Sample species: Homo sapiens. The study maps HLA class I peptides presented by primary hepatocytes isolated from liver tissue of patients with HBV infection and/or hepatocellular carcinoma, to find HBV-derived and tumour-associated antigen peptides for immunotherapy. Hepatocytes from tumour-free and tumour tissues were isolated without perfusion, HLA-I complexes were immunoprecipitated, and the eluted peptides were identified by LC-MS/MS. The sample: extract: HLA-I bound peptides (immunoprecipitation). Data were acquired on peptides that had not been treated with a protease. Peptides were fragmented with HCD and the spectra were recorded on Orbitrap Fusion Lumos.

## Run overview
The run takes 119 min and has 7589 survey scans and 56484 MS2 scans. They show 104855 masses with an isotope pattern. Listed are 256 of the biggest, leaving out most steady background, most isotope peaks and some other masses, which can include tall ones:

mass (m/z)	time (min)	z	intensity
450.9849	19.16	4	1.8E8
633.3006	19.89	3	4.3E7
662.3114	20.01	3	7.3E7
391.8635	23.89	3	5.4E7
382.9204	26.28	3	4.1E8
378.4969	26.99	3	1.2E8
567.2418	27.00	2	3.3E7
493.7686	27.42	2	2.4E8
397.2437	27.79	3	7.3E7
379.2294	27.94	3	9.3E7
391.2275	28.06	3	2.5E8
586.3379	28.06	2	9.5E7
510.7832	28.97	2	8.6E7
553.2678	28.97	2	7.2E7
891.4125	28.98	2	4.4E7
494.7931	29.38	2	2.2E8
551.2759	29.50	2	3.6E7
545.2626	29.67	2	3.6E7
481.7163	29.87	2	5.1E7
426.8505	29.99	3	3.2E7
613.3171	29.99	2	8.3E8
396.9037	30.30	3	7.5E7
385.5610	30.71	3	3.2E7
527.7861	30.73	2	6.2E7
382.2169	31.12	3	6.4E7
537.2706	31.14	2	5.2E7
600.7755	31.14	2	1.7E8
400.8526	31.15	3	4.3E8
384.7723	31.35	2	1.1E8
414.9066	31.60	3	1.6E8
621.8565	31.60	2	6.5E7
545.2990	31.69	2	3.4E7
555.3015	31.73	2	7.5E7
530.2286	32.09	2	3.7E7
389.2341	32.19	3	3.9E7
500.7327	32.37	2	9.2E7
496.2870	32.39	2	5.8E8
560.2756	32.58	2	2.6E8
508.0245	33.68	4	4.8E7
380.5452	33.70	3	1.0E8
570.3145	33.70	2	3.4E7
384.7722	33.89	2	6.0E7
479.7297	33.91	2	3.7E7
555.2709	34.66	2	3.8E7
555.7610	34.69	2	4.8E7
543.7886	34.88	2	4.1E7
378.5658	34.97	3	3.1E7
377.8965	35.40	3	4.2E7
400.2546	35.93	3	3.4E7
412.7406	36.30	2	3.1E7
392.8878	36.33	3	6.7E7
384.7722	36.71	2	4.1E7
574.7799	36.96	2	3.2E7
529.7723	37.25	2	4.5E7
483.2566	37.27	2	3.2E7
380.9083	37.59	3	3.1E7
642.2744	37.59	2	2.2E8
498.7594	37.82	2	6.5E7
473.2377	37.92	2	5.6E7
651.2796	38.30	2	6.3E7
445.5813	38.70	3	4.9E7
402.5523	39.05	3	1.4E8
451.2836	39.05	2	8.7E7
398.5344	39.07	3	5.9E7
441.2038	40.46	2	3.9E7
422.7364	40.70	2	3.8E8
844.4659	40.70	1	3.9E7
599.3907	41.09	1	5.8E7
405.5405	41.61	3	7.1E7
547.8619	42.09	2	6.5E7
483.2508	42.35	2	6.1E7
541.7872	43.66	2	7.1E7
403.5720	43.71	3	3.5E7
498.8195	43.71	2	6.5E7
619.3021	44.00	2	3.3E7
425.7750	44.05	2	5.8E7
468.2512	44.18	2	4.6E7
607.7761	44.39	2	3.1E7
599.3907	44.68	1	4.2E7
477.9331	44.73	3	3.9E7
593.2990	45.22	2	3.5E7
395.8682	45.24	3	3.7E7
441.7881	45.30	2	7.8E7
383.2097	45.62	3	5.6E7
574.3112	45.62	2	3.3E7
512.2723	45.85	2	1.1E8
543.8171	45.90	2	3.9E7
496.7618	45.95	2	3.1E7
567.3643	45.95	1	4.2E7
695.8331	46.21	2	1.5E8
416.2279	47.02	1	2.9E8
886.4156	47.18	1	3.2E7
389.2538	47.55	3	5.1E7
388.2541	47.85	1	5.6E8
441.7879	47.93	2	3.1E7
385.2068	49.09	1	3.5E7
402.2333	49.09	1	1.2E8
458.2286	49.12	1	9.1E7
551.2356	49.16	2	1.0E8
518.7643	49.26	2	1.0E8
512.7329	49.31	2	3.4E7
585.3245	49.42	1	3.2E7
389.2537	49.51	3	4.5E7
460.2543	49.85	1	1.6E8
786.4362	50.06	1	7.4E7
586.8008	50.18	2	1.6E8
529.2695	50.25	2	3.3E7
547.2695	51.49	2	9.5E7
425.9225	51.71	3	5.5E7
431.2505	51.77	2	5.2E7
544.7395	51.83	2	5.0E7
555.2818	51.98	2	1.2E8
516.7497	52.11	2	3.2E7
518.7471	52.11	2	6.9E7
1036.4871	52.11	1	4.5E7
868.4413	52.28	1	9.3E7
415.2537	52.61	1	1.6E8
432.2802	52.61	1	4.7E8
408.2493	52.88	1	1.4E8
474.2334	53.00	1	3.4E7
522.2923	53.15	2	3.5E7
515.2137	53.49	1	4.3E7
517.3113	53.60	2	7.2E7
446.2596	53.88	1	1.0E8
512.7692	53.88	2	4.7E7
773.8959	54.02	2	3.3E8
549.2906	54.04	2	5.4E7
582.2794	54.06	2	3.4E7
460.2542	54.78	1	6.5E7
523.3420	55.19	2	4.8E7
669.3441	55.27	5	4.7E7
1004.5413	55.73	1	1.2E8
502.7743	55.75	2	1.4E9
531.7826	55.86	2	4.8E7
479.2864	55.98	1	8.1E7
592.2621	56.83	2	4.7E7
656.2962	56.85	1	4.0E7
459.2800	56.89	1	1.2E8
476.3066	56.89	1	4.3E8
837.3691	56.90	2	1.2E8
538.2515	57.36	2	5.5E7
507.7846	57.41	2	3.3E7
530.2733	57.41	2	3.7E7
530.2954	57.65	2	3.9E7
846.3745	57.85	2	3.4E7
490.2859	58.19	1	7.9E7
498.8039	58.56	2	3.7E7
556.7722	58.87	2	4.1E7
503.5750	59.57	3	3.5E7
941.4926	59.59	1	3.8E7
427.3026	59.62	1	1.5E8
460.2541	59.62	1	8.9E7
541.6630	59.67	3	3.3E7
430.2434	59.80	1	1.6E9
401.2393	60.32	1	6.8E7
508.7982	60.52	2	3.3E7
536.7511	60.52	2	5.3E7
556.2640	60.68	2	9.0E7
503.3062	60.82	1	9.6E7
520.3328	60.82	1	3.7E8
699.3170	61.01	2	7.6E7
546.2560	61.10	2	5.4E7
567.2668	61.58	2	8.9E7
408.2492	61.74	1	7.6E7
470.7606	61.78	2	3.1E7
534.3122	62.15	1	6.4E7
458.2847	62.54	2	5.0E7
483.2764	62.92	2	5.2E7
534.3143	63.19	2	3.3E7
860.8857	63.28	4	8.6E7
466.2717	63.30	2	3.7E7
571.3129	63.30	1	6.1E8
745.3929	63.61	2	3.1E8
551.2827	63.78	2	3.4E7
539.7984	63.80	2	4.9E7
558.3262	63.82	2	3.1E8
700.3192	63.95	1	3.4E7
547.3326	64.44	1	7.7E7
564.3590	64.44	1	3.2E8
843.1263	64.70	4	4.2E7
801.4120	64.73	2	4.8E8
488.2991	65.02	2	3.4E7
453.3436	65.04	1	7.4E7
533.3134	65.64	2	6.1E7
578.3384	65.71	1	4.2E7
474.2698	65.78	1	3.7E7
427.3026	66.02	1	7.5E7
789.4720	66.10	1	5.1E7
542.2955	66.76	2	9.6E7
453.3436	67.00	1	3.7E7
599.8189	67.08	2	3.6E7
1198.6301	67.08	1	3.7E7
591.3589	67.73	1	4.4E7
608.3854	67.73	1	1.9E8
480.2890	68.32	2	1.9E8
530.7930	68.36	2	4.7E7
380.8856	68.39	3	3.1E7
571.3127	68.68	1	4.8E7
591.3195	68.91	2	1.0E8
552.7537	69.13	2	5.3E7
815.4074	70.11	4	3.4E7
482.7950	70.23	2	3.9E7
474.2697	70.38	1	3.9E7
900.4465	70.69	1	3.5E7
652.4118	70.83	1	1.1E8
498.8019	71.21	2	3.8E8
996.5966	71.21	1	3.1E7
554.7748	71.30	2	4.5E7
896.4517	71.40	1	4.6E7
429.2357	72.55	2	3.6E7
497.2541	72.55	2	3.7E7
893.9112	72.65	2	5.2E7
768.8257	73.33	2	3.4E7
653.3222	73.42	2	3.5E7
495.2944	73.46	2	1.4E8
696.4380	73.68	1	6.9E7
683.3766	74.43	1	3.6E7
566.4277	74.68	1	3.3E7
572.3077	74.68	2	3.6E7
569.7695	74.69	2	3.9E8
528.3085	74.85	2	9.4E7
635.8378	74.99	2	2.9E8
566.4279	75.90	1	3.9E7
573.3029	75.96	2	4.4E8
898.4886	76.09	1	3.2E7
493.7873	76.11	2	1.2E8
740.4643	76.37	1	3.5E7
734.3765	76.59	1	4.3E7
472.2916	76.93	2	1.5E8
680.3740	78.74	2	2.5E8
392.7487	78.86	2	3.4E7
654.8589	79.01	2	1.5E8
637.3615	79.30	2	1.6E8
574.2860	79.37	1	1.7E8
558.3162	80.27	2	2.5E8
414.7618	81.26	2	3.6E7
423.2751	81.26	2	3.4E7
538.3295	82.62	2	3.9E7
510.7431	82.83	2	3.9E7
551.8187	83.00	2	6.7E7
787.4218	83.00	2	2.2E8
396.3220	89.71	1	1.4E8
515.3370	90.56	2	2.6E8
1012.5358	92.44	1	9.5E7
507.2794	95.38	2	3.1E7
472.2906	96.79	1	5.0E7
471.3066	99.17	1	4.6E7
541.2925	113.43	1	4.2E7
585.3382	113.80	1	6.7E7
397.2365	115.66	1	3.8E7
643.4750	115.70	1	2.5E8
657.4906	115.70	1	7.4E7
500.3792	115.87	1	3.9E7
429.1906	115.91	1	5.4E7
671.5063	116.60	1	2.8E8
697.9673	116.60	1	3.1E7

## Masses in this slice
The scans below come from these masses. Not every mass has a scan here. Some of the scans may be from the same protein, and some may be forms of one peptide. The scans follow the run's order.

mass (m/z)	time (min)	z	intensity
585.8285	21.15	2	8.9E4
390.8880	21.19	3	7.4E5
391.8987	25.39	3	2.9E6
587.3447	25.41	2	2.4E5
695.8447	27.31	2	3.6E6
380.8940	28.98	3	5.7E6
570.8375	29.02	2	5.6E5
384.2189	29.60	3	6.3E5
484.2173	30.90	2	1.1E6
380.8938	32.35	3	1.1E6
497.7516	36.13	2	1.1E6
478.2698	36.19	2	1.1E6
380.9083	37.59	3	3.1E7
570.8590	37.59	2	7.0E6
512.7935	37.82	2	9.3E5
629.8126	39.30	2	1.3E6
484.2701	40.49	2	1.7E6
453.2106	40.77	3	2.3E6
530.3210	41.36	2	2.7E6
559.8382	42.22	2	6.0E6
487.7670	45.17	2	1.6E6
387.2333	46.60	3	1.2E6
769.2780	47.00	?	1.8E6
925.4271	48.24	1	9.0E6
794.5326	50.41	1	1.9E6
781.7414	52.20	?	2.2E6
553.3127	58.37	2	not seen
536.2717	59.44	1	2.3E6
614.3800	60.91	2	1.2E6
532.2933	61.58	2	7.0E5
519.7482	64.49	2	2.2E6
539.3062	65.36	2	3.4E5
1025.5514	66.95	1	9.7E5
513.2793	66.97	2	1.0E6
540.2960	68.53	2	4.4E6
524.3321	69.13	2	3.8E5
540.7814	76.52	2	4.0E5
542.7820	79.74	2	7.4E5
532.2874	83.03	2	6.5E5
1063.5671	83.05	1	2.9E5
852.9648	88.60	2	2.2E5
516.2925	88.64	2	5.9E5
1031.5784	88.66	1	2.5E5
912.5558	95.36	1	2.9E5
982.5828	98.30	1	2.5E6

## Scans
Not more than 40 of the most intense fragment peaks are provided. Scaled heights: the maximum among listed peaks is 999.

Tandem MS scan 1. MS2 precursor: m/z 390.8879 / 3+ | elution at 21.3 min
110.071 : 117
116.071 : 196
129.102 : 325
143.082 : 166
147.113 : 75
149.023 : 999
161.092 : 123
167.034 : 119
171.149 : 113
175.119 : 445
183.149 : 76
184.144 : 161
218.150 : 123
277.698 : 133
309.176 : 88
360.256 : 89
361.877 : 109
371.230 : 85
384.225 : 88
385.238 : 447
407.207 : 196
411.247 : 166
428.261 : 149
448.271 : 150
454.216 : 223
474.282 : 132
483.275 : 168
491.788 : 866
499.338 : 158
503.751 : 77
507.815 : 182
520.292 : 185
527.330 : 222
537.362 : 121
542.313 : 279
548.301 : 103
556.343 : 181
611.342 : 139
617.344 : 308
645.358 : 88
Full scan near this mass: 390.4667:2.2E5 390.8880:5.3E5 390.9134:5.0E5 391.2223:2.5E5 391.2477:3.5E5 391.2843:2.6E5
Best candidate: STSKRHWLR
Conf.: confident
Protein: Membralin (TMEM259, Q4ZIN3)
Peak annotations: imm(H) = 110.071; a2 = 161.092; y1 = 175.119; y8+++ = 361.877; y5++ = 384.225; y6++ = 448.271; y3 = 474.282; y7-NH3++ = 483.275; y7++ = 491.788; y8++ = 542.313; y4 = 611.342

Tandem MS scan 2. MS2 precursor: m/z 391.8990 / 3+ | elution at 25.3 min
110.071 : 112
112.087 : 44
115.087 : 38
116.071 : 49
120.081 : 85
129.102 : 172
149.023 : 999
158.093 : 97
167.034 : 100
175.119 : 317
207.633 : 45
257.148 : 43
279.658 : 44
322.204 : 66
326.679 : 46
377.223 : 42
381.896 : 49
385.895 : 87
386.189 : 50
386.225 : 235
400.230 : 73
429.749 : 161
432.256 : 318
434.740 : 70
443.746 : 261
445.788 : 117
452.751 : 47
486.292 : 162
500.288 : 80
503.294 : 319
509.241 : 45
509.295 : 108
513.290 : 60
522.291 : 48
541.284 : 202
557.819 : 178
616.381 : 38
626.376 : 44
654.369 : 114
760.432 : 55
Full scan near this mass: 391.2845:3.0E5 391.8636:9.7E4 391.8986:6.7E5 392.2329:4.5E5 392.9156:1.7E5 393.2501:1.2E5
Best candidate: RTRGSLAGSLR
Conf.: confident
Protein: SH3 domain and tetratricopeptide repeat-containing protein 1 (SH3TC1, Q8TE82)
Peak annotations: imm(R-NH3) = 112.087; y1-NH3 = 158.093; y1 = 175.119; b3++ = 207.633; b5++ = 279.658; parent-H2O+++ = 385.895; parent-NH3+++ = 386.225; b8++ = 400.230; y4 = 432.256; b9-H2O++ = 434.740; b9++ = 443.746; b10++ = 500.288; y5 = 503.294; y10++ = 509.295; b5-NH3 = 541.284; y6 = 616.381; b6-NH3 = 654.369; y8 = 760.432

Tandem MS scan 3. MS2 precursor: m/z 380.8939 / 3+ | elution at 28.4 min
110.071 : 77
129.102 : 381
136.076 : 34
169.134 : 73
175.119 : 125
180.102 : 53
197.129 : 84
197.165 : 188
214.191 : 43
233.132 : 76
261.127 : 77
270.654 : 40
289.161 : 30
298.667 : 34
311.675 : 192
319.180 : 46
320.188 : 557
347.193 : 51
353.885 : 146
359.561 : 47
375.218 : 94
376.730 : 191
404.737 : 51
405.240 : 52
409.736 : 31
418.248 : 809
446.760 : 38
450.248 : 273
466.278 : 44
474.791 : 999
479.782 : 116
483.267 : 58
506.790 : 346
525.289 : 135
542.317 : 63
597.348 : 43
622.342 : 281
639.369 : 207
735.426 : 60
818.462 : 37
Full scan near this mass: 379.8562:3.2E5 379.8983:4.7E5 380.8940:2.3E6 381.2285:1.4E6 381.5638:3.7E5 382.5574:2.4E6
Best candidate: KIM(+15.99)LPPRNR
Conf.: confident
Protein: V-type proton ATPase catalytic subunit A (ATP6V1A, P38606)
Peak annotations: y1 = 175.119; a2 = 214.191; int(IM(+15.99)-CO) = 233.132; int(IM(+15.99)) = 261.127; y2 = 289.161; y5-NH3++ = 311.675; y5++ = 320.188; parent-CH4SO+++ = 359.561; parent-NH3+++ = 375.218; y6++ = 376.730; b7-NH3++ = 418.248; y7++ = 450.248; y8-CH4SO++ = 474.791; y8++ = 506.790; y4-NH3 = 525.289; y4 = 542.317; y5-NH3 = 622.342; y5 = 639.369; y6-NH3 = 735.426

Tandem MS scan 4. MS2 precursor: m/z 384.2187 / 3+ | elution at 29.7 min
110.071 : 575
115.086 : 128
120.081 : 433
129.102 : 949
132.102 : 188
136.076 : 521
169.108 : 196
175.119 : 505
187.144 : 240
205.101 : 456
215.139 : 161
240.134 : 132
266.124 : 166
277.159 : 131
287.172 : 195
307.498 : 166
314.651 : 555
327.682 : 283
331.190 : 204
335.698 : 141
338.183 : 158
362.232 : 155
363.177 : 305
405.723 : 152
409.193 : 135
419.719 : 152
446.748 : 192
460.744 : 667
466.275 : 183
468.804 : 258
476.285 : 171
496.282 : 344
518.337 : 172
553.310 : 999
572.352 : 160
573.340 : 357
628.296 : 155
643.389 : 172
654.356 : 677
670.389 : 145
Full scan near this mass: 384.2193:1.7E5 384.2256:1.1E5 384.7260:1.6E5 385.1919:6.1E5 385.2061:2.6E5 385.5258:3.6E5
Best candidate: HRDVAARNVL
Conf.: confident
Protein: Macrophage colony-stimulating factor 1 receptor (CSF1R, P07333)
Peak annotations: imm(H) = 110.071; y1 = 132.102; b3++ = 205.101; b3 = 409.193; b8++ = 460.744; y5 = 572.352; y6 = 643.389

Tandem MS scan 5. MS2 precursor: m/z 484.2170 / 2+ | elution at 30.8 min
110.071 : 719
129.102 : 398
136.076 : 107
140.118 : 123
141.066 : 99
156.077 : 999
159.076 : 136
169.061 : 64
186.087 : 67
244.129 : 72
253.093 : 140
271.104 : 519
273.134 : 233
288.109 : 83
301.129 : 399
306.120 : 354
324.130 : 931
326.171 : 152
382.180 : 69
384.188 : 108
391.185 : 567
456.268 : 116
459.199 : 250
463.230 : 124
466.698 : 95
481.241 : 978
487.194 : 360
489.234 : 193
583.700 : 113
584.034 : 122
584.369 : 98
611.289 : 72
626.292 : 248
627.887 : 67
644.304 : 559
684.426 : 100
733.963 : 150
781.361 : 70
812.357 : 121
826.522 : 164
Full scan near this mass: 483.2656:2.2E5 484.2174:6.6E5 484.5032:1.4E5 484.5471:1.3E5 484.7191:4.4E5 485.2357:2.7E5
Best candidate: GEHYPLDH
Conf.: confident
Protein: 2-oxoisovalerate dehydrogenase subunit alpha, mitochondrial (BCKDHA, P12694)
Peak annotations: imm(H) = 110.071; imm(Y) = 136.076; y1 = 156.077; a2 = 159.076; b2-H2O = 169.061; y2-H2O = 253.093; y2 = 271.104; int(HY-CO) = 273.134; int(HY) = 301.129; b3-H2O = 306.120; b3 = 324.130; int(PLD) = 326.171; y6-H2O++ = 382.180; y3 = 384.188; y6++ = 391.185; a4 = 459.199; y4-H2O = 463.230; y4 = 481.241; b4 = 487.194; int(YPLD) = 489.234; y5-H2O = 626.292; y5 = 644.304; y6 = 781.361; b7 = 812.357

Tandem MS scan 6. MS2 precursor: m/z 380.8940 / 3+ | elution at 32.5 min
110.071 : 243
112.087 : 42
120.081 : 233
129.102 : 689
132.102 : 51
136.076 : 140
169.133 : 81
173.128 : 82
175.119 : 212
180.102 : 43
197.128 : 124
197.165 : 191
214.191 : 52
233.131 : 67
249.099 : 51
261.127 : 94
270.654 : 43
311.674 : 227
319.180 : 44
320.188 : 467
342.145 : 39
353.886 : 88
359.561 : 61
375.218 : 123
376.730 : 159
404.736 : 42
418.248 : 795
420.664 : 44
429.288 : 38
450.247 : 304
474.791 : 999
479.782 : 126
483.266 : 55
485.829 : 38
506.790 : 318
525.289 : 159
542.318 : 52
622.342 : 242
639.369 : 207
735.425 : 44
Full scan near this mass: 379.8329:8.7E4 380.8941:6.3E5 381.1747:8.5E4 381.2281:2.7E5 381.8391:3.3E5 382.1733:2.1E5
The same precursor as scan 3, but 4 min later. The peaks in common include scan 3's y1, y4, y5, y5++, y6++, y7++ and y8++.
Best candidate: KIM(+15.99)LPPRNR
Conf.: confident
Protein: V-type proton ATPase catalytic subunit A (ATP6V1A, P38606)
Peak annotations: imm(R-NH3) = 112.087; y1 = 175.119; a2 = 214.191; int(IM(+15.99)-CO) = 233.131; int(IM(+15.99)) = 261.127; y5-NH3++ = 311.674; y5++ = 320.188; parent-CH4SO+++ = 359.561; parent-NH3+++ = 375.218; y6++ = 376.730; b7-NH3++ = 418.248; y7++ = 450.247; y8-CH4SO++ = 474.791; y8++ = 506.790; y4-NH3 = 525.289; y4 = 542.318; y5-NH3 = 622.342; y5 = 639.369; y6-NH3 = 735.425

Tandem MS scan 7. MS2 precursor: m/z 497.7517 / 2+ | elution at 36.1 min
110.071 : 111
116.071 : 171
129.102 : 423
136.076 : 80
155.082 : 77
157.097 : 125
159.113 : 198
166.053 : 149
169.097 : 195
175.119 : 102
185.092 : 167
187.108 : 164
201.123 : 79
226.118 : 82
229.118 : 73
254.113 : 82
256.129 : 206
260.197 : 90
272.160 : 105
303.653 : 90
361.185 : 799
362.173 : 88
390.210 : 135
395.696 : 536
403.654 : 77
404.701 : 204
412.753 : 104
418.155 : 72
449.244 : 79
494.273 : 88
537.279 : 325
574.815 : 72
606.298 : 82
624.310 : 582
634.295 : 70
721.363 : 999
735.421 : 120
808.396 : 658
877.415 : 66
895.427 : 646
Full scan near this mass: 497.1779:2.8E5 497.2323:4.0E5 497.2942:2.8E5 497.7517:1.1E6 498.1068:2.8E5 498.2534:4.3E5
Best candidate: VSSPSFTNR
Conf.: confident
Protein: Leucine zipper protein 1 (LUZP1, Q86V48)
Peak annotations: int(SP-CO) = 157.097; a2 = 159.113; b2-H2O = 169.097; y1 = 175.119; int(SP) = 185.092; b2 = 187.108; b3-H2O = 256.129; y5-H2O++ = 303.653; y6++ = 361.185; y3 = 390.210; y7-H2O++ = 395.696; y7++ = 404.701; y4 = 537.279; y5-H2O = 606.298; y5 = 624.310; y6 = 721.363; y7 = 808.396; y8-H2O = 877.415; y8 = 895.427

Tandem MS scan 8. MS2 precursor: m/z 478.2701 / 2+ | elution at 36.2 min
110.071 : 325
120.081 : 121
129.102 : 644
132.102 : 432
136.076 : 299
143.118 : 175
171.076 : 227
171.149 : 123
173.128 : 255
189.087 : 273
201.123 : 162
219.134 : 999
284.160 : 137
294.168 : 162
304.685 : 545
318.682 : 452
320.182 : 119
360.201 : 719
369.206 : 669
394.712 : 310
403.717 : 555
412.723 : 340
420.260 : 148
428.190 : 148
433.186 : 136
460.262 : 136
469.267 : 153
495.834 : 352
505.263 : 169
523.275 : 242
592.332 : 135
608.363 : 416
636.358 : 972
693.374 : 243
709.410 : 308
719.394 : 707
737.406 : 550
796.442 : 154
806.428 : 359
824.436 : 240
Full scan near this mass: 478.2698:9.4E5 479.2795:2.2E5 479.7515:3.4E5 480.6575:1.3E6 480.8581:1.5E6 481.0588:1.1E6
Best candidate: HRAGTLTSL
Conf.: confident
Protein: Serine/threonine-protein kinase TAO2 (TAOK2, Q9UL54)
Peak annotations: imm(H) = 110.071; y1 = 132.102; int(TS-H2O) = 171.076; int(TS) = 189.087; y2-H2O = 201.123; y2 = 219.134; b2 = 294.168; b6++ = 318.682; y3 = 320.182; b7-H2O++ = 360.201; b7++ = 369.206; b8-H2O++ = 403.717; b8++ = 412.723; parent-H2O++ = 469.267; b5-H2O = 505.263; b5 = 523.275; a6 = 608.363; b6 = 636.358; a7 = 709.410; b7-H2O = 719.394; b7 = 737.406; a8 = 796.442; b8-H2O = 806.428; b8 = 824.436

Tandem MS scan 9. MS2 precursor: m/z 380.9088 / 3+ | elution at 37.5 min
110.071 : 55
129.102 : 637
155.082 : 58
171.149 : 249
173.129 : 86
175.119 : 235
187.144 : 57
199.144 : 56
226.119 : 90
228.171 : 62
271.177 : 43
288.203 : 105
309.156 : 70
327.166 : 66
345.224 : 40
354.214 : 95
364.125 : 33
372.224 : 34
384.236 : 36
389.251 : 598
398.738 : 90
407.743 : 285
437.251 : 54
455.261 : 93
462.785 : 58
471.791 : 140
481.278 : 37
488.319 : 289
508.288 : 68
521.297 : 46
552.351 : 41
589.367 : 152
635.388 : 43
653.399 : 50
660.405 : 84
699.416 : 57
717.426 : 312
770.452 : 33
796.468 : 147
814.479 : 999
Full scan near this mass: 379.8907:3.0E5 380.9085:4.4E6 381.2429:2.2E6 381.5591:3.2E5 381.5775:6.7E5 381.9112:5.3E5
Best candidate: VVKPGATVTLR
Conf.: confident
Protein: Macrophage colony-stimulating factor 1 receptor (CSF1R, P07333)
Peak annotations: int(PG) = 155.082; a2 = 171.149; y1 = 175.119; b2 = 199.144; int(PGA) = 226.119; int(VK) = 228.171; y2-NH3 = 271.177; y2 = 288.203; int(PGAT) = 327.166; int(KPGA) = 354.214; y3-NH3 = 372.224; y3 = 389.251; y8-H2O++ = 398.738; y8++ = 407.743; y9-H2O++ = 462.785; y9++ = 471.791; y4 = 488.319; b6 = 552.351; y5 = 589.367; b7-H2O = 635.388; b7 = 653.399; y6 = 660.405; y7-H2O = 699.416; y7 = 717.426; y8-H2O = 796.468; y8 = 814.479

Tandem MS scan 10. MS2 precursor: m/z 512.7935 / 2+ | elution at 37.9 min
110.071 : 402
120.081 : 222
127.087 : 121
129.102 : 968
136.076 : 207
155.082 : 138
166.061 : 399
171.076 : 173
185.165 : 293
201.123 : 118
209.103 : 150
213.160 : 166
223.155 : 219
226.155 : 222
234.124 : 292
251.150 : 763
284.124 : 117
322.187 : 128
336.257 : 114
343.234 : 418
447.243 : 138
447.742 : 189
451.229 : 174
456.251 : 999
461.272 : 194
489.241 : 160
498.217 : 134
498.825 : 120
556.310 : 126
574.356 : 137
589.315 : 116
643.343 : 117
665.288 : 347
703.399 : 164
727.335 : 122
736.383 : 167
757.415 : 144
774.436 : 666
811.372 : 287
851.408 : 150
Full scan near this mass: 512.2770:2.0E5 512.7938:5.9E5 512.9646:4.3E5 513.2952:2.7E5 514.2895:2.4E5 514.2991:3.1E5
Best candidate: IHAEIKNSL
Conf.: confident
Protein: PC4 and SFRS1-interacting protein (PSIP1, O75475)
Peak annotations: imm(H) = 110.071; y2-H2O = 201.123; int(HA) = 209.103; a2 = 223.155; b2 = 251.150; b3 = 322.187; b8++ = 447.243; y8-NH3++ = 447.742; b4 = 451.229; y8++ = 456.251; y4 = 461.272; y5 = 574.356; y6 = 703.399; y7-NH3 = 757.415; y7 = 774.436

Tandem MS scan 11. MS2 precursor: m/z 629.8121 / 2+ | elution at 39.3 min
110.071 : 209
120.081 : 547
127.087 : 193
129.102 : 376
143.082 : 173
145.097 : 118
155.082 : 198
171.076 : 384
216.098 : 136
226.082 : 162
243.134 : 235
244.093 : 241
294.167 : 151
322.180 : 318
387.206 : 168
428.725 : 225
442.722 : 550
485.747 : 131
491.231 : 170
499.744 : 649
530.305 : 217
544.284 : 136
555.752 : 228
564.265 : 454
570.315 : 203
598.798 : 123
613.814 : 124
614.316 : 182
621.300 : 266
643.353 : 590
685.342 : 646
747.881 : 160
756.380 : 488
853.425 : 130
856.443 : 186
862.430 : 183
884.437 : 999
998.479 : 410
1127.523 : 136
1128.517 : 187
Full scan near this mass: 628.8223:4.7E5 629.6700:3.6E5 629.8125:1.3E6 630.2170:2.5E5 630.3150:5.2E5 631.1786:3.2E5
Best candidate: HRIYDAQNEL
Conf.: confident
Protein: DCC-interacting protein 13-alpha (APPL1, Q9UKG1)
Peak annotations: imm(H) = 110.071; int(NE-CO) = 216.098; int(NE-H2O) = 226.082; y2-H2O = 243.134; int(NE) = 244.093; b2 = 294.167; b7++ = 442.722; b8-NH3++ = 491.231; b8++ = 499.744; b9-NH3++ = 555.752; b9++ = 564.265; b4 = 570.315; parent-NH3++ = 621.300; b5 = 685.342; b6 = 756.380; a7 = 856.443; b7 = 884.437; b8 = 998.479; b9 = 1127.523; b9 13C = 1128.517

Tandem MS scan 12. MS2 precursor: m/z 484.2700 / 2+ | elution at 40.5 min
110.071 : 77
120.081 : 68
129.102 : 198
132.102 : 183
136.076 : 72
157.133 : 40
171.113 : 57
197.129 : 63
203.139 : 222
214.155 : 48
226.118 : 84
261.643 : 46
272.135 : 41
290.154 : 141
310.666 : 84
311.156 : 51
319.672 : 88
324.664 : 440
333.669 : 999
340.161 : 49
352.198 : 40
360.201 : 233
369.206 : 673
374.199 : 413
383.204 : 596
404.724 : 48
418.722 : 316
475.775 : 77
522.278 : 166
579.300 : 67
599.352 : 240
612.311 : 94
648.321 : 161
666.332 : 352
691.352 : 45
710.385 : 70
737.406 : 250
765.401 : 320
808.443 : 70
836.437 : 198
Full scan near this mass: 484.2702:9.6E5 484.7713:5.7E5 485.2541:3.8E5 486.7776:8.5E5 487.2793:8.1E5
Best candidate: DRIHGSVAL
Conf.: confident
Protein: Probable helicase with zinc finger domain (HELZ, P42694)
Peak annotations: imm(H) = 110.071; y1 = 132.102; int(VA) = 171.113; y2 = 203.139; b4++ = 261.643; b2 = 272.135; b5++ = 290.154; b6-H2O++ = 324.664; b6++ = 333.669; b7-H2O++ = 374.199; b7++ = 383.204; b8++ = 418.722; b4 = 522.278; b5 = 579.300; b6-H2O = 648.321; b6 = 666.332; a7 = 737.406; b7 = 765.401; a8 = 808.443; b8 = 836.437

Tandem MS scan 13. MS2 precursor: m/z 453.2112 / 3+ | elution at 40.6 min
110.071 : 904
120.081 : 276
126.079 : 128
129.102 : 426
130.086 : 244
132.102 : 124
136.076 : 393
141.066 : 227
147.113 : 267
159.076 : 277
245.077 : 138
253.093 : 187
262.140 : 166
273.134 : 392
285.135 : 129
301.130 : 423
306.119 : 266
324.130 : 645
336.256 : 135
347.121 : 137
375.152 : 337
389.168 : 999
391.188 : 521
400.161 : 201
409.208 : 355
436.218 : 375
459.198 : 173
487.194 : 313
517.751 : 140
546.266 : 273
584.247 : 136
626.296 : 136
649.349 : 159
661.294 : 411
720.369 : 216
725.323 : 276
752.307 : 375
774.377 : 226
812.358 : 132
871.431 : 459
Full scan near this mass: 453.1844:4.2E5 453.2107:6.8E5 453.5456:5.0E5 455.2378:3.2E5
Compared with scan 5, the neutral mass is about 390.19 Da heavier. The peaks in common include that scan's b3, b4 and b7. Moved by the same mass: that scan's y1 to 546.266 (y4 here), y2 to 661.294 (y5 here), y3 to 774.377 (y6 here), y4 to 871.431 (y7 here).
Best candidate: GEHYPLDHFDK
Conf.: confident
Protein: 2-oxoisovalerate dehydrogenase subunit alpha, mitochondrial (BCKDHA, P12694)
Peak annotations: imm(H) = 110.071; imm(F) = 120.081; y1-H2O = 129.102; y1-NH3 = 130.086; imm(Y) = 136.076; y1 = 147.113; a2 = 159.076; int(DH) = 253.093; y2 = 262.140; int(HY-CO) = 273.134; int(HF) = 285.135; int(HY) = 301.130; b3-H2O = 306.119; b3 = 324.130; y9+++ = 391.188; int(DHF) = 400.161; y3 = 409.208; y7++ = 436.218; a4 = 459.198; b4 = 487.194; y8++ = 517.751; y4 = 546.266; b5 = 584.247; y5 = 661.294; int(PLDHFD) = 725.323; y6 = 774.377; b7 = 812.358; y7 = 871.431

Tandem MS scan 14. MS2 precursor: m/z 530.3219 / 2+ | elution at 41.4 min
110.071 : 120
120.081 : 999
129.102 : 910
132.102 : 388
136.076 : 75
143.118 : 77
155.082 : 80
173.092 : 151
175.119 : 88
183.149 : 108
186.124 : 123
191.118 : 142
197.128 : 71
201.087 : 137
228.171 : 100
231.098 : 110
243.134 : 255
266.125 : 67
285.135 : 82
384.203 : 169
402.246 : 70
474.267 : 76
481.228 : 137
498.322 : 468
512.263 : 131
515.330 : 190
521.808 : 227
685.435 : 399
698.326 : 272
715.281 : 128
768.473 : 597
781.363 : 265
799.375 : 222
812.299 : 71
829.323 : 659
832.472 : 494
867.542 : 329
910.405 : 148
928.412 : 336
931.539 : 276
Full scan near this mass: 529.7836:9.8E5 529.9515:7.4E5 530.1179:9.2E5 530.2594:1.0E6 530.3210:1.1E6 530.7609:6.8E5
Best candidate: KVM(+15.99)GILINR
Conf.: confident
Protein: Serine/threonine-protein phosphatase 6 regulatory subunit 1 (PPP6R1, Q9UPN7)
Peak annotations: y1 = 175.119; b2 = 228.171; y3 = 402.246; parent-CH4SO++ = 498.322; y4 = 515.330; parent-NH3++ = 521.808; y6 = 685.435; y7-CH4SO = 768.473; y7 = 832.472; y8-CH4SO = 867.542; y8 = 931.539

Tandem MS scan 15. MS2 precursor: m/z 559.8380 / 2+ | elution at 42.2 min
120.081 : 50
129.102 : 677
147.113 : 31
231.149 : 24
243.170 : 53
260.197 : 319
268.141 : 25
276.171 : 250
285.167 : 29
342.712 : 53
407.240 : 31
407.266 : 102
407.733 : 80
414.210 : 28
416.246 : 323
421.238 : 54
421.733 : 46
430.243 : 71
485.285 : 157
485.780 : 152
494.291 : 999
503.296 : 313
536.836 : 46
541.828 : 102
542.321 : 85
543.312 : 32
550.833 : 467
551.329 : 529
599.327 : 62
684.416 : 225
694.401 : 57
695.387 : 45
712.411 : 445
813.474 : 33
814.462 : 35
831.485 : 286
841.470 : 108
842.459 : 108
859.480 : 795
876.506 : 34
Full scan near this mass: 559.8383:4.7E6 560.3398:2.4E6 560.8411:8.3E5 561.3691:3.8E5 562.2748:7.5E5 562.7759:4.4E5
Best candidate: QREKGIFKL
Conf.: confident
Protein: ETS-related transcription factor Elf-1 (ELF1, P32519) (or a close relative)
Peak annotations: imm(F) = 120.081; y2-NH3 = 243.170; y2 = 260.197; b2-NH3 = 268.141; int(FK) = 276.171; b2 = 285.167; y3 = 407.266; b3 = 414.210; b7-H2O++ = 421.238; b7-NH3++ = 421.733; b7++ = 430.243; b8-H2O++ = 485.285; b8-NH3++ = 485.780; b8++ = 494.291; parent-H2O++ = 550.833; parent-NH3++ = 551.329; b5 = 599.327; a6 = 684.416; b6-H2O = 694.401; b6-NH3 = 695.387; b6 = 712.411; a7 = 831.485; b7-H2O = 841.470; b7-NH3 = 842.459; b7 = 859.480

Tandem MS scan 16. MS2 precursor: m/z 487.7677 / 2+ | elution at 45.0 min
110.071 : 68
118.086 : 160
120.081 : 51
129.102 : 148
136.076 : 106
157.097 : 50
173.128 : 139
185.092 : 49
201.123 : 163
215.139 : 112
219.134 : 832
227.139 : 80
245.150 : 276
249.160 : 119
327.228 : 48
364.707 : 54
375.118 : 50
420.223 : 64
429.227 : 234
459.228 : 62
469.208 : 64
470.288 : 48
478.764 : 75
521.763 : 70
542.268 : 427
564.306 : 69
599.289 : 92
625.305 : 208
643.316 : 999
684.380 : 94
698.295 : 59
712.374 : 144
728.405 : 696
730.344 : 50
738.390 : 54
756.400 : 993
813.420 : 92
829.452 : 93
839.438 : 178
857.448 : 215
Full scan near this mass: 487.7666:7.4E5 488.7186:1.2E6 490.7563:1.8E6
Best candidate: NRVGDTITV
Conf.: confident
Protein: Leucine zipper protein 1 (LUZP1, Q86V48)
Peak annotations: y1 = 118.086; int(VG-CO) = 129.102; int(VG) = 157.097; y2-H2O = 201.123; int(TI) = 215.139; y2 = 219.134; b8-H2O++ = 420.223; b8++ = 429.227; parent-H2O++ = 478.764; b5 = 542.268; b6-H2O = 625.305; b6 = 643.316; a7 = 728.405; b7-H2O = 738.390; b7 = 756.400; a8 = 829.452; b8-H2O = 839.438; b8 = 857.448

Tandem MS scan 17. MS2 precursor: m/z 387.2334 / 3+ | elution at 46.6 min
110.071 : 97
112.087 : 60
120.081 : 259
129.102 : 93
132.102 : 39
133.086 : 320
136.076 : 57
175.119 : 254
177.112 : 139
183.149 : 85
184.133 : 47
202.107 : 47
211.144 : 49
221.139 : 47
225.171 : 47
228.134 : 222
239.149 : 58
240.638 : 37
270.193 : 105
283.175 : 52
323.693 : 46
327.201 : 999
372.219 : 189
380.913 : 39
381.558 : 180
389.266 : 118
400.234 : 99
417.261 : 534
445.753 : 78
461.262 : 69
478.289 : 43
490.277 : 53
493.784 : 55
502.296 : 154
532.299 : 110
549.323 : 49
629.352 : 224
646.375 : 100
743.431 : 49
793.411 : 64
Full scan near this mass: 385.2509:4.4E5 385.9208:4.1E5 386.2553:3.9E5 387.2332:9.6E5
Best candidate: RLFPPAFRR
Conf.: confident
Protein: Membralin (TMEM259, Q4ZIN3)
Peak annotations: imm(R-NH3) = 112.087; imm(F) = 120.081; y1 = 175.119; b2 = 270.193; y5++ = 323.693; y6++ = 372.219; parent-NH3+++ = 381.558; a3 = 389.266; b3-NH3 = 400.234; b3 = 417.261; y7++ = 445.753; y3-NH3 = 461.262; y3 = 478.289; y8-NH3++ = 493.784; y8++ = 502.296; y4-NH3 = 532.299; y4 = 549.323; y5-NH3 = 629.352; y5 = 646.375; y6 = 743.431

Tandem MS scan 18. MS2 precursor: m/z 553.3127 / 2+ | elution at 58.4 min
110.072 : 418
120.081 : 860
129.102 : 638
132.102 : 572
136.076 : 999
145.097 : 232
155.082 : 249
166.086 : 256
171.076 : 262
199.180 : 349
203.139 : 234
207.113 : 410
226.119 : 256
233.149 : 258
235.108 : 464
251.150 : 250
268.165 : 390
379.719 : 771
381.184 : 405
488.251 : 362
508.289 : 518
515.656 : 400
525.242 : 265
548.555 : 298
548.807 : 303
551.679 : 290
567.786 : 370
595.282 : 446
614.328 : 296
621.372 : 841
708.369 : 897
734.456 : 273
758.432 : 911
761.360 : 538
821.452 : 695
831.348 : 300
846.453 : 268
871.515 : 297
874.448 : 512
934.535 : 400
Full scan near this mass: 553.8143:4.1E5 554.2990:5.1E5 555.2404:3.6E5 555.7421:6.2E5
Best candidate: AYIHIVFSR
Conf.: confident
Protein: Membralin (TMEM259, Q4ZIN3)
Peak annotations: imm(H) = 110.072; imm(F) = 120.081; imm(Y) = 136.076; a2 = 207.113; b2 = 235.108; y6++ = 379.719; y4 = 508.289; y5 = 621.372; y6 = 758.432; y7 = 871.515

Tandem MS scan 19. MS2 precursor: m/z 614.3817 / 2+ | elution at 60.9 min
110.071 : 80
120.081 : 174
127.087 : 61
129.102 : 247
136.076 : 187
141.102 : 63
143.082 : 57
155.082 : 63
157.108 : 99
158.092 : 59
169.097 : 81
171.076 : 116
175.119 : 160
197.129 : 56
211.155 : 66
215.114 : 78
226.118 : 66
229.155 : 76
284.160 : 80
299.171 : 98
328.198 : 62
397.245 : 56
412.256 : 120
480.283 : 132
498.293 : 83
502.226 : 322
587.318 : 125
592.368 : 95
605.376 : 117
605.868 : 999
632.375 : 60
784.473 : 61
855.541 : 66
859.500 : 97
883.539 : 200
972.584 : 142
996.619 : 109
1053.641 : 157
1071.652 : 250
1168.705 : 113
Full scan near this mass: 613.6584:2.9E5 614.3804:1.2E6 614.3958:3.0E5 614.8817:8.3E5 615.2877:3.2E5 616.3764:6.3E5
Best candidate: RVINITSVLGR
Conf.: confident
Protein: Retinol dehydrogenase 5 (RDH5, Q92781)
Peak annotations: y1-H2O = 157.108; y1-NH3 = 158.092; y1 = 175.119; y2-NH3 = 215.114; y3-NH3 = 328.198; parent-H2O++ = 605.376; parent-NH3++ = 605.868; y6 = 632.375; b7 = 784.473; a8 = 855.541; y8 = 859.500; b8 = 883.539; y9 = 972.584; b9 = 996.619; b10 = 1053.641; y10 = 1071.652

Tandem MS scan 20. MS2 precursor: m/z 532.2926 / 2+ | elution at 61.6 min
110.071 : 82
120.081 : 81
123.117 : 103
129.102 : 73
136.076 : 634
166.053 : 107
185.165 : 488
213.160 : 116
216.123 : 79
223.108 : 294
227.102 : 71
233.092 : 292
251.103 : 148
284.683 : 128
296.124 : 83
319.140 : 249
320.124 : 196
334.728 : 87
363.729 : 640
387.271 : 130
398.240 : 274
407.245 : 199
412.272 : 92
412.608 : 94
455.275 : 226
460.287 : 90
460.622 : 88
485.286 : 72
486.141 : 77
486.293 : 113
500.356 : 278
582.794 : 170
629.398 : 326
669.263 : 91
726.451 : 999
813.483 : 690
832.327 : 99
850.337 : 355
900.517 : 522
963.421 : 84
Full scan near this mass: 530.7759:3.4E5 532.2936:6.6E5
Best candidate: YSSPEILRV
Conf.: confident
Protein: Tectonic-1 (TCTN1, Q2MV58)
Peak annotations: imm(Y) = 136.076; a2 = 223.108; int(PE) = 227.102; b2-H2O = 233.092; b2 = 251.103; b3-H2O = 320.124; y6++ = 363.729; y3 = 387.271; y7-H2O++ = 398.240; y7++ = 407.245; y4 = 500.356; y5 = 629.398; y6 = 726.451; y7 = 813.483; y8 = 900.517

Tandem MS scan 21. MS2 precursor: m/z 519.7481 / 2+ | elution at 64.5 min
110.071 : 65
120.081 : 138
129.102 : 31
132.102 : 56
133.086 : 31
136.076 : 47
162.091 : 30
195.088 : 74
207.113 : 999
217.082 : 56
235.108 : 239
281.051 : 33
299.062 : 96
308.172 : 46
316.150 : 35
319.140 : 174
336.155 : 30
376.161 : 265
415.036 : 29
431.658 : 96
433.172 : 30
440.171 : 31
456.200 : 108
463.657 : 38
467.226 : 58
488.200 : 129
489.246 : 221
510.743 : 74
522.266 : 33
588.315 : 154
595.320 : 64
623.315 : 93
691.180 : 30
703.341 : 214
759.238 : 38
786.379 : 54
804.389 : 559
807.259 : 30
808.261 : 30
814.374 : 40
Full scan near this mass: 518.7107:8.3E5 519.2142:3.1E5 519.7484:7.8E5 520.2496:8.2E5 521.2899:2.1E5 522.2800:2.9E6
Best candidate: SFTDVIGHY
Conf.: confident
Protein: Mitochondrial ubiquitin ligase activator of NFKB 1 (MUL1, Q969V5)
Peak annotations: imm(H) = 110.071; imm(F) = 120.081; imm(Y) = 136.076; int(GH) = 195.088; a2 = 207.113; int(TD) = 217.082; b2 = 235.108; int(IGH) = 308.172; int(TDV) = 316.150; y2 = 319.140; b3 = 336.155; y3 = 376.161; b4-H2O = 433.172; y8-H2O++ = 467.226; y4 = 489.246; parent-H2O++ = 510.743; y5 = 588.315; y6 = 703.341; y7-H2O = 786.379; y7 = 804.389

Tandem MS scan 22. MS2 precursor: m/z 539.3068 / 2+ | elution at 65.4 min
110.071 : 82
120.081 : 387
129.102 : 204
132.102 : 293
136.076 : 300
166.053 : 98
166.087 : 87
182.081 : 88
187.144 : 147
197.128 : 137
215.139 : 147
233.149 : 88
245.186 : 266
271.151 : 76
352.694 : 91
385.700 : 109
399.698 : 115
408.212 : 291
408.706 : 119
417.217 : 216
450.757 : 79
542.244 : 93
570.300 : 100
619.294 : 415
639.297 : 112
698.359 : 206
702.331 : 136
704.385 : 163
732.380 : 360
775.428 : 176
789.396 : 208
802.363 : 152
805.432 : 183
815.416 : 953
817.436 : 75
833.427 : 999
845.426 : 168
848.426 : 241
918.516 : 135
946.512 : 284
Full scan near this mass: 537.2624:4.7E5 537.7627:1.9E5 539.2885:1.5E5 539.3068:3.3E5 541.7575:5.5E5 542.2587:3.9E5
Best candidate: NRYGQLTIL
Conf.: confident
Protein: Tectonic-1 (TCTN1, Q2MV58)
Peak annotations: y1 = 132.102; imm(Y) = 136.076; int(LT-CO) = 187.144; int(LT-H2O) = 197.128; int(LT) = 215.139; y2 = 245.186; b2 = 271.151; b7-H2O++ = 408.212; b7-NH3++ = 408.706; b7++ = 417.217; b5 = 619.294; a6 = 704.385; b6 = 732.380; a7 = 805.432; b7-H2O = 815.416; b7 = 833.427; a8 = 918.516; b8 = 946.512

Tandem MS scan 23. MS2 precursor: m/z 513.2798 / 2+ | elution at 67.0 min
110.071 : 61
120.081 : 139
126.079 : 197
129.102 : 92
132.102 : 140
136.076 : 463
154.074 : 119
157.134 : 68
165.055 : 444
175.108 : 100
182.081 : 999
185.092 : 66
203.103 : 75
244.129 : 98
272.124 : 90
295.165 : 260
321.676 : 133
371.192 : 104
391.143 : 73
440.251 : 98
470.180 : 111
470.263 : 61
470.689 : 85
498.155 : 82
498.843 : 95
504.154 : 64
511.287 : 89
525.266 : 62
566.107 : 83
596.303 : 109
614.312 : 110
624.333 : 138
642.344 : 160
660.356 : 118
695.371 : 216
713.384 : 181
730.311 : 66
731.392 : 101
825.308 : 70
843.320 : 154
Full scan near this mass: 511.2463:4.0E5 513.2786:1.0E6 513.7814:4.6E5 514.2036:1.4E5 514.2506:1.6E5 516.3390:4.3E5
Best candidate: TTSVVTAALY
Conf.: fairly confident
Protein: Mitochondrial ubiquitin ligase activator of NFKB 1 (MUL1, Q969V5)
Peak annotations: imm(Y) = 136.076; a2 = 175.108; y1 = 182.081; b2-H2O = 185.092; b2 = 203.103; int(TAA) = 244.129; b3-H2O = 272.124; y2 = 295.165; b4-H2O = 371.192; b5-H2O = 470.263; b7-H2O = 642.344; b7 = 660.356; b8-H2O = 713.384; b8 = 731.392

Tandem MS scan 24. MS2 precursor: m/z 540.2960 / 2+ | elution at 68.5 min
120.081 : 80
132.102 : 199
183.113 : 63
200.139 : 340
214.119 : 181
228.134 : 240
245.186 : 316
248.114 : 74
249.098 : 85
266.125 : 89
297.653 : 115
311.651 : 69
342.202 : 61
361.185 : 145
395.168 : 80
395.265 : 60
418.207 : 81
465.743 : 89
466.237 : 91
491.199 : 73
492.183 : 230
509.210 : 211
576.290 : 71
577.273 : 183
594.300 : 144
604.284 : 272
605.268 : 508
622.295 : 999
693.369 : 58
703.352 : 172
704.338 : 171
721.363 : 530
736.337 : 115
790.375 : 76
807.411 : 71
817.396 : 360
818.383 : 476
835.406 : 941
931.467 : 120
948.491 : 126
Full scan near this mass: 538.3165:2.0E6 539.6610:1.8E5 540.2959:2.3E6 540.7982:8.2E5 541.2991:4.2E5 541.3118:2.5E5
Best candidate: QHENIVNLL
Conf.: confident
Protein: Macrophage colony-stimulating factor 1 receptor (CSF1R, P07333)
Peak annotations: y1 = 132.102; int(NI-CO) = 200.139; int(VN) = 214.119; int(NI) = 228.134; y2 = 245.186; b2-H2O = 248.114; b2-NH3 = 249.098; b2 = 266.125; b5++ = 311.651; y3-NH3 = 342.202; b6++ = 361.185; b3 = 395.168; b7++ = 418.207; b8-H2O++ = 465.743; b8-NH3++ = 466.237; b4-H2O = 491.199; b4-NH3 = 492.183; b4 = 509.210; a5 = 594.300; b5-H2O = 604.284; b5-NH3 = 605.268; b5 = 622.295; a6 = 693.369; b6-H2O = 703.352; b6-NH3 = 704.338; b6 = 721.363; a7 = 807.411; b7-H2O = 817.396; b7-NH3 = 818.383; b7 = 835.406; b8-NH3 = 931.467; b8 = 948.491

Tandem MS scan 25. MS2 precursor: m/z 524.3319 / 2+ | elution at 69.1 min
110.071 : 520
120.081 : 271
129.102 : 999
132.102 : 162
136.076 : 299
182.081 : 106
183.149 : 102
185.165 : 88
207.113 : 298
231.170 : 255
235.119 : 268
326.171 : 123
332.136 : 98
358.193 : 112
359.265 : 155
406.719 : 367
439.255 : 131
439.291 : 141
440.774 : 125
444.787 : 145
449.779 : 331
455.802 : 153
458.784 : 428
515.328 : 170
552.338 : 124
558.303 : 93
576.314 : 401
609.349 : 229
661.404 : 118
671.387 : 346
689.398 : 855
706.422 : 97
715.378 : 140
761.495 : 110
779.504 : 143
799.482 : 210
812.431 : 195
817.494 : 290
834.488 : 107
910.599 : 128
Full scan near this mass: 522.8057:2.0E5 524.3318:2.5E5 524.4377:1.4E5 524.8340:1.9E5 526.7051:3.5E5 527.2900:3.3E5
Best candidate: HPDLLIKVL
Conf.: confident
Protein: Terminal uridylyltransferase 4 (TUT4, Q5TAX3)
Peak annotations: imm(H) = 110.071; y1 = 132.102; y2 = 231.170; b2 = 235.119; int(PDL) = 326.171; b3-H2O = 332.136; y3 = 359.265; int(PDLL) = 439.255; b8-H2O++ = 449.779; y8++ = 455.802; b8++ = 458.784; parent-H2O++ = 515.328; int(PDLLI) = 552.338; b5-H2O = 558.303; b5 = 576.314; a6 = 661.404; b6-H2O = 671.387; b6 = 689.398; b7-H2O = 799.482; b7 = 817.494; y8 = 910.599

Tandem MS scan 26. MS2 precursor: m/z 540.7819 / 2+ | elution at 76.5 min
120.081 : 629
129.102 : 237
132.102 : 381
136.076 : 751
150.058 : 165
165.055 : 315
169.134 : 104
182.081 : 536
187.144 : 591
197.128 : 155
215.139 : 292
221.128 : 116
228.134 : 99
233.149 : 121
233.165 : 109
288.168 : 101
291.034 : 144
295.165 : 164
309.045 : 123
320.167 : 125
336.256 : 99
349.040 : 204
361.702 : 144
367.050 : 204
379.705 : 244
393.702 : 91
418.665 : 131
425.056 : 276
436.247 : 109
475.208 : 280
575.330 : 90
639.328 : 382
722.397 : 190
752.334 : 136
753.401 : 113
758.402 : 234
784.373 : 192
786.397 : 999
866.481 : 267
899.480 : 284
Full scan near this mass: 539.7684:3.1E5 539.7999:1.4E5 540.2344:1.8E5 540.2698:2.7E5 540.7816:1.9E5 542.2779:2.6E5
Best candidate: not identified

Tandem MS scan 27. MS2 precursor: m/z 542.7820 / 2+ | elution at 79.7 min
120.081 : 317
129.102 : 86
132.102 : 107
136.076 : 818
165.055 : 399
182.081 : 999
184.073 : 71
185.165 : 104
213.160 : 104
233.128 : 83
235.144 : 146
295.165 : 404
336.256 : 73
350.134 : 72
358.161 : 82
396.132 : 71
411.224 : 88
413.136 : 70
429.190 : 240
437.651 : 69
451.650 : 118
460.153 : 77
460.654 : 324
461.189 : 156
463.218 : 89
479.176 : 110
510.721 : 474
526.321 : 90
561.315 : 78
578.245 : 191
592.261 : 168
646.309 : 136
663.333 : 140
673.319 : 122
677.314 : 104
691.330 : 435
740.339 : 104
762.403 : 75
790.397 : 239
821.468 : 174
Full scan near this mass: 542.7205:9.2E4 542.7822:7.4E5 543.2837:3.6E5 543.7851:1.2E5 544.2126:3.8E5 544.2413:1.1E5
Best candidate: LGYEEVVLY
Conf.: fairly confident
Protein: BCL-6 corepressor (BCOR, Q6W2J9)
Peak annotations: imm(Y) = 136.076; y1 = 182.081; int(VL-CO) = 185.165; int(VL) = 213.160; y2 = 295.165; int(GYE) = 350.134; int(EEV) = 358.161; b4 = 463.218; int(GYEE) = 479.176; b5 = 592.261; a6 = 663.333; b6-H2O = 673.319; b6 = 691.330; a7 = 762.403; b7 = 790.397

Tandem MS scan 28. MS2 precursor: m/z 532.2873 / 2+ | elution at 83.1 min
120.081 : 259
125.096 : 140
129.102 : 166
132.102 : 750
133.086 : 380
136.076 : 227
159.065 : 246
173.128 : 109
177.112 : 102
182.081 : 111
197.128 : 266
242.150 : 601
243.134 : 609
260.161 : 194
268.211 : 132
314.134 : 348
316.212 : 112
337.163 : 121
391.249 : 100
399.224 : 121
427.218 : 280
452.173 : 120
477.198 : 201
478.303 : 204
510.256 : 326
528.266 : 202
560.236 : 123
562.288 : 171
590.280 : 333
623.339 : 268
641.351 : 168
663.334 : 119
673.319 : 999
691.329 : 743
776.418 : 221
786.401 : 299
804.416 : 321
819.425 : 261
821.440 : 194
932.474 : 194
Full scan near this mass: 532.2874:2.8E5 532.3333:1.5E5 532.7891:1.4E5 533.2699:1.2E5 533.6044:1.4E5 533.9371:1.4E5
Best candidate: YPTDLTLQL
Conf.: confident
Protein: SH3 domain and tetratricopeptide repeat-containing protein 1 (SH3TC1, Q8TE82)
Peak annotations: y1 = 132.102; imm(Y) = 136.076; y2-H2O = 242.150; y2-NH3 = 243.134; y2 = 260.161; int(PTD) = 314.134; int(PTDL) = 427.218; b4 = 477.198; int(PTDLT) = 528.266; a5 = 562.288; b5 = 590.280; int(PTDLTL) = 641.351; a6 = 663.334; b6-H2O = 673.319; b6 = 691.329; a7 = 776.418; b7-H2O = 786.401; b7 = 804.416; b8 = 932.474

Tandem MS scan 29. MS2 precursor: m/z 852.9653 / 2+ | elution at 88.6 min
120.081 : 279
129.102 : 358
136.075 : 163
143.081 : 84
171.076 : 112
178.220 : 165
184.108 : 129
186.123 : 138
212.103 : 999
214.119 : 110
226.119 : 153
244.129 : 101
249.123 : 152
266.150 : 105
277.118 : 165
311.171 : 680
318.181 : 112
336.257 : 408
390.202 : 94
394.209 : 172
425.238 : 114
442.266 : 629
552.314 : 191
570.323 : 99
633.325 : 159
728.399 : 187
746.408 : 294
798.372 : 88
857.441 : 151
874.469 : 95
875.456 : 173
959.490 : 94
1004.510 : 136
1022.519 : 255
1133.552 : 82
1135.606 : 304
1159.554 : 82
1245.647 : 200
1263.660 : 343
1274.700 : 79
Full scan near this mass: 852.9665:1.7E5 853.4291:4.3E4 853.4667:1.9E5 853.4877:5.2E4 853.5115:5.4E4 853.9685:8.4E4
Best candidate: EFIDKLEFIQPNVI
Conf.: confident
Protein: 2-oxoisovalerate dehydrogenase subunit alpha, mitochondrial (BCKDHA, P12694)
Peak annotations: imm(F) = 120.081; int(PN-CO) = 184.108; int(NV-CO) = 186.123; int(PN) = 212.103; int(NV) = 214.119; int(QP) = 226.119; int(DK) = 244.129; a2 = 249.123; b2 = 277.118; int(PNV) = 311.171; b3 = 390.202; y4-NH3 = 425.238; y4 = 442.266; y5 = 570.323; b5 = 633.325; b6-H2O = 728.399; b6 = 746.408; b7-H2O = 857.441; b7 = 875.456; b8-H2O = 1004.510; b8 = 1022.519; b9 = 1135.606; b10-H2O = 1245.647; b10 = 1263.660

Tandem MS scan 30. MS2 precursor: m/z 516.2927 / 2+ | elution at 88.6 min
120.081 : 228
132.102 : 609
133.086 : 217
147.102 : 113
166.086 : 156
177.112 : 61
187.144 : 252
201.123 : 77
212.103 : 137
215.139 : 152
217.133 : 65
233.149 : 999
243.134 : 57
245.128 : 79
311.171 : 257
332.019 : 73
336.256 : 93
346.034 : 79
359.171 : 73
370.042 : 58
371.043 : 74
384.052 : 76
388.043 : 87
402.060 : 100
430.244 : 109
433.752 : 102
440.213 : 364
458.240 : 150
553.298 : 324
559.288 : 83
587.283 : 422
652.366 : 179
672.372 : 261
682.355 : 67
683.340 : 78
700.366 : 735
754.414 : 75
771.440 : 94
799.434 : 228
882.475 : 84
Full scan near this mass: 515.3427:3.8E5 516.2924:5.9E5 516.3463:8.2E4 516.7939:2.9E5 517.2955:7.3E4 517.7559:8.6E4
Best candidate: FPNVEIVTI
Conf.: confident
Protein: BCL-6 corepressor (BCOR, Q6W2J9)
Peak annotations: imm(F) = 120.081; y1 = 132.102; int(VT) = 201.123; int(PN) = 212.103; y2-H2O = 215.139; a2 = 217.133; y2 = 233.149; int(EI) = 243.134; b2 = 245.128; int(PNV) = 311.171; b3 = 359.171; a4 = 430.244; int(PNVE) = 440.213; b4 = 458.240; int(PNVEI) = 553.298; a5 = 559.288; b5 = 587.283; int(PNVEIV) = 652.366; a6 = 672.372; b6-H2O = 682.355; b6-NH3 = 683.340; b6 = 700.366; a7 = 771.440; b7 = 799.434; b8-H2O = 882.475

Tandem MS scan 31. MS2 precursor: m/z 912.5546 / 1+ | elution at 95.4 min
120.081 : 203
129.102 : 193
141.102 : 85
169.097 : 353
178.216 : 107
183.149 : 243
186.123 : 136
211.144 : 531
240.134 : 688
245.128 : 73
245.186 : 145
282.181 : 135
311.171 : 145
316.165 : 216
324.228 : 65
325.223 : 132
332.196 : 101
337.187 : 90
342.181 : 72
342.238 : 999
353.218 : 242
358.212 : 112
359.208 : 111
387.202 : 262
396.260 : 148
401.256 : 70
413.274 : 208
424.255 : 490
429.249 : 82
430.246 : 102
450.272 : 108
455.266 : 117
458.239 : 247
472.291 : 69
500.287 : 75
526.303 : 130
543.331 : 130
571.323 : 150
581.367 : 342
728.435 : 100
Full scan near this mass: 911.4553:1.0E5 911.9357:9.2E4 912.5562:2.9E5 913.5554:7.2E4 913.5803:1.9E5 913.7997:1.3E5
Best candidate: IAFPAAPLL
Conf.: confident
Protein: Membralin (TMEM259, Q4ZIN3)
Peak annotations: imm(F) = 120.081; int(PAA) = 240.134; y2 = 245.186; int(APL) = 282.181; int(AFP) = 316.165; y3-H2O = 324.228; b3 = 332.196; int(PAAP) = 337.187; y3 = 342.238; int(AAPL) = 353.218; int(AFPA) = 387.202; a4 = 401.256; y4 = 413.274; b4 = 429.249; int(PAAPL) = 450.272; a5 = 472.291; b5 = 500.287; a6 = 543.331; b6 = 571.323; y6 = 581.367; y7 = 728.435

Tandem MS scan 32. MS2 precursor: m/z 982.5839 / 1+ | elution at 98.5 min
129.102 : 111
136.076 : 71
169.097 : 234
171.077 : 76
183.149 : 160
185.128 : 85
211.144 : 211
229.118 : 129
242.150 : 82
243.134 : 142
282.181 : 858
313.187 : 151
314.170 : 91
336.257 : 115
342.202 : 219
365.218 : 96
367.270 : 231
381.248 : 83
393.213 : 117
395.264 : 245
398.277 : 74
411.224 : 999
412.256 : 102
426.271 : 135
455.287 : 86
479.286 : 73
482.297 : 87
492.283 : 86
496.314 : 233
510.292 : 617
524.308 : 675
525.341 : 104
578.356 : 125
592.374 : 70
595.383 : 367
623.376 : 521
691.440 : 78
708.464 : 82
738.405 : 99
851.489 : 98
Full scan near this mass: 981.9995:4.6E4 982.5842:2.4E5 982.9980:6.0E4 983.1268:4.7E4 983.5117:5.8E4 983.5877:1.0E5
Best candidate: LPALEVLDL
Conf.: leaning
Alternatives: PLAVELEVL [doubtful]
The fragments do not clearly separate these candidates.
Protein: Ras suppressor protein 1 (RSU1, Q15404), if the peptide is right
Peak annotations, assuming the first: a2 = 183.149; b2 = 211.144; y2-H2O = 229.118; b3 = 282.181; int(ALE) = 314.170; y3-H2O = 342.202; a4 = 367.270; b4 = 395.264; int(PALE) = 411.224; int(LEVL) = 455.287; a5 = 496.314; int(PALEV) = 510.292; b5 = 524.308; a6 = 595.383; b6 = 623.376; b8 = 851.489

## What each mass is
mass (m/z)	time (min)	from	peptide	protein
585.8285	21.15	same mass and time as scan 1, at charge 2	STSKRHWLR	TMEM259
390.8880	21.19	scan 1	STSKRHWLR	TMEM259
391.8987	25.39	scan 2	RTRGSLAGSLR	SH3TC1
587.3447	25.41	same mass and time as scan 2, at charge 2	RTRGSLAGSLR	SH3TC1
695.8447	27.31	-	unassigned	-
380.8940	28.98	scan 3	KIM(+15.99)LPPRNR	ATP6V1A
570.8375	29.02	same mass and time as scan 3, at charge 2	KIM(+15.99)LPPRNR	ATP6V1A
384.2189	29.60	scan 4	HRDVAARNVL	CSF1R
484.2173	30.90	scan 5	GEHYPLDH	BCKDHA
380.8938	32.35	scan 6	KIM(+15.99)LPPRNR	ATP6V1A
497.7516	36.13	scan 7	VSSPSFTNR	LUZP1
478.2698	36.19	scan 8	HRAGTLTSL	TAOK2
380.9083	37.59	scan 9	VVKPGATVTLR	CSF1R
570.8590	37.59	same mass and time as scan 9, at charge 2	VVKPGATVTLR	CSF1R
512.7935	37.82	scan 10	IHAEIKNSL	PSIP1
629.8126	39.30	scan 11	HRIYDAQNEL	APPL1
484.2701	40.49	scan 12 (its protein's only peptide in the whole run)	DRIHGSVAL	HELZ (rests on one peptide)
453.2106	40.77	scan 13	GEHYPLDHFDK	BCKDHA
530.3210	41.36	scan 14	KVM(+15.99)GILINR	PPP6R1
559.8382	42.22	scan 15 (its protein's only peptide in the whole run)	QREKGIFKL	ELF1 (or a close relative) (rests on one peptide)
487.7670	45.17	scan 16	NRVGDTITV	LUZP1
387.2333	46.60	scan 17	RLFPPAFRR	TMEM259
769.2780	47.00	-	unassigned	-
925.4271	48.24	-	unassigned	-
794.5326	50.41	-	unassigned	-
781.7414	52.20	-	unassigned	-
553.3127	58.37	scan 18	AYIHIVFSR	TMEM259
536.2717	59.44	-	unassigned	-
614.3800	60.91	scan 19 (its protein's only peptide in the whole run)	RVINITSVLGR	RDH5 (rests on one peptide)
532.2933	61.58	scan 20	YSSPEILRV	TCTN1
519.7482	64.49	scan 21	SFTDVIGHY	MUL1
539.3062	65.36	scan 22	NRYGQLTIL	TCTN1
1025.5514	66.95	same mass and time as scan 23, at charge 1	TTSVVTAALY	MUL1
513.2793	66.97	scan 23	TTSVVTAALY	MUL1
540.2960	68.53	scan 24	QHENIVNLL	CSF1R
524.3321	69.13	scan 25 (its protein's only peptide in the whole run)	HPDLLIKVL	TUT4 (rests on one peptide)
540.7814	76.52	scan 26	unassigned	-
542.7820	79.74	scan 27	LGYEEVVLY	BCOR
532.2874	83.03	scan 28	YPTDLTLQL	SH3TC1
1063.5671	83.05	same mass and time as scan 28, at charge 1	YPTDLTLQL	SH3TC1
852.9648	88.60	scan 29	EFIDKLEFIQPNVI	BCKDHA
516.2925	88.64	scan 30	FPNVEIVTI	BCOR
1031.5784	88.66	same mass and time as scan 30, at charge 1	FPNVEIVTI	BCOR
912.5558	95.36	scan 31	IAFPAAPLL	TMEM259
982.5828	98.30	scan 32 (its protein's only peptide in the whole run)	LPALEVLDL (uncertain)	RSU1, if the peptide is right (rests on one peptide)

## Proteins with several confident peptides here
- Scans 1, 17, 18 and 31: 4 peptides of Membralin (TMEM259, Q4ZIN3). These scans cover residues 58-66, 84-92, 346-354 and 398-406 of its 620 residues.
- Scans 2 and 28: 2 peptides of SH3 domain and tetratricopeptide repeat-containing protein 1 (SH3TC1, Q8TE82). These scans cover residues 80-88 and 736-746 of its 1336 residues.
- Scans 4, 9 and 24: 3 peptides of Macrophage colony-stimulating factor 1 receptor (CSF1R, P07333). These scans cover residues 31-41, 642-650 and 776-785 of its 972 residues.
- Scans 5, 13 and 29: 3 peptides of 2-oxoisovalerate dehydrogenase subunit alpha, mitochondrial (BCKDHA, P12694). These scans cover residues 60-73 and 435-445 of its 445 residues.
- Scans 7 and 16: 2 peptides of Leucine zipper protein 1 (LUZP1, Q86V48). These scans cover residues 421-429 and 1007-1015 of its 1076 residues.
- Scans 20 and 22: 2 peptides of Tectonic-1 (TCTN1, Q2MV58). These scans cover residues 267-275 and 405-413 of its 587 residues.
- Scans 21 and 23: 2 peptides of Mitochondrial ubiquitin ligase activator of NFKB 1 (MUL1, Q969V5). These scans cover residues 17-26 and 165-173 of its 352 residues.
- Scans 27 and 30: 2 peptides of BCL-6 corepressor (BCOR, Q6W2J9). These scans cover residues 1473-1481 and 1684-1692 of its 1755 residues.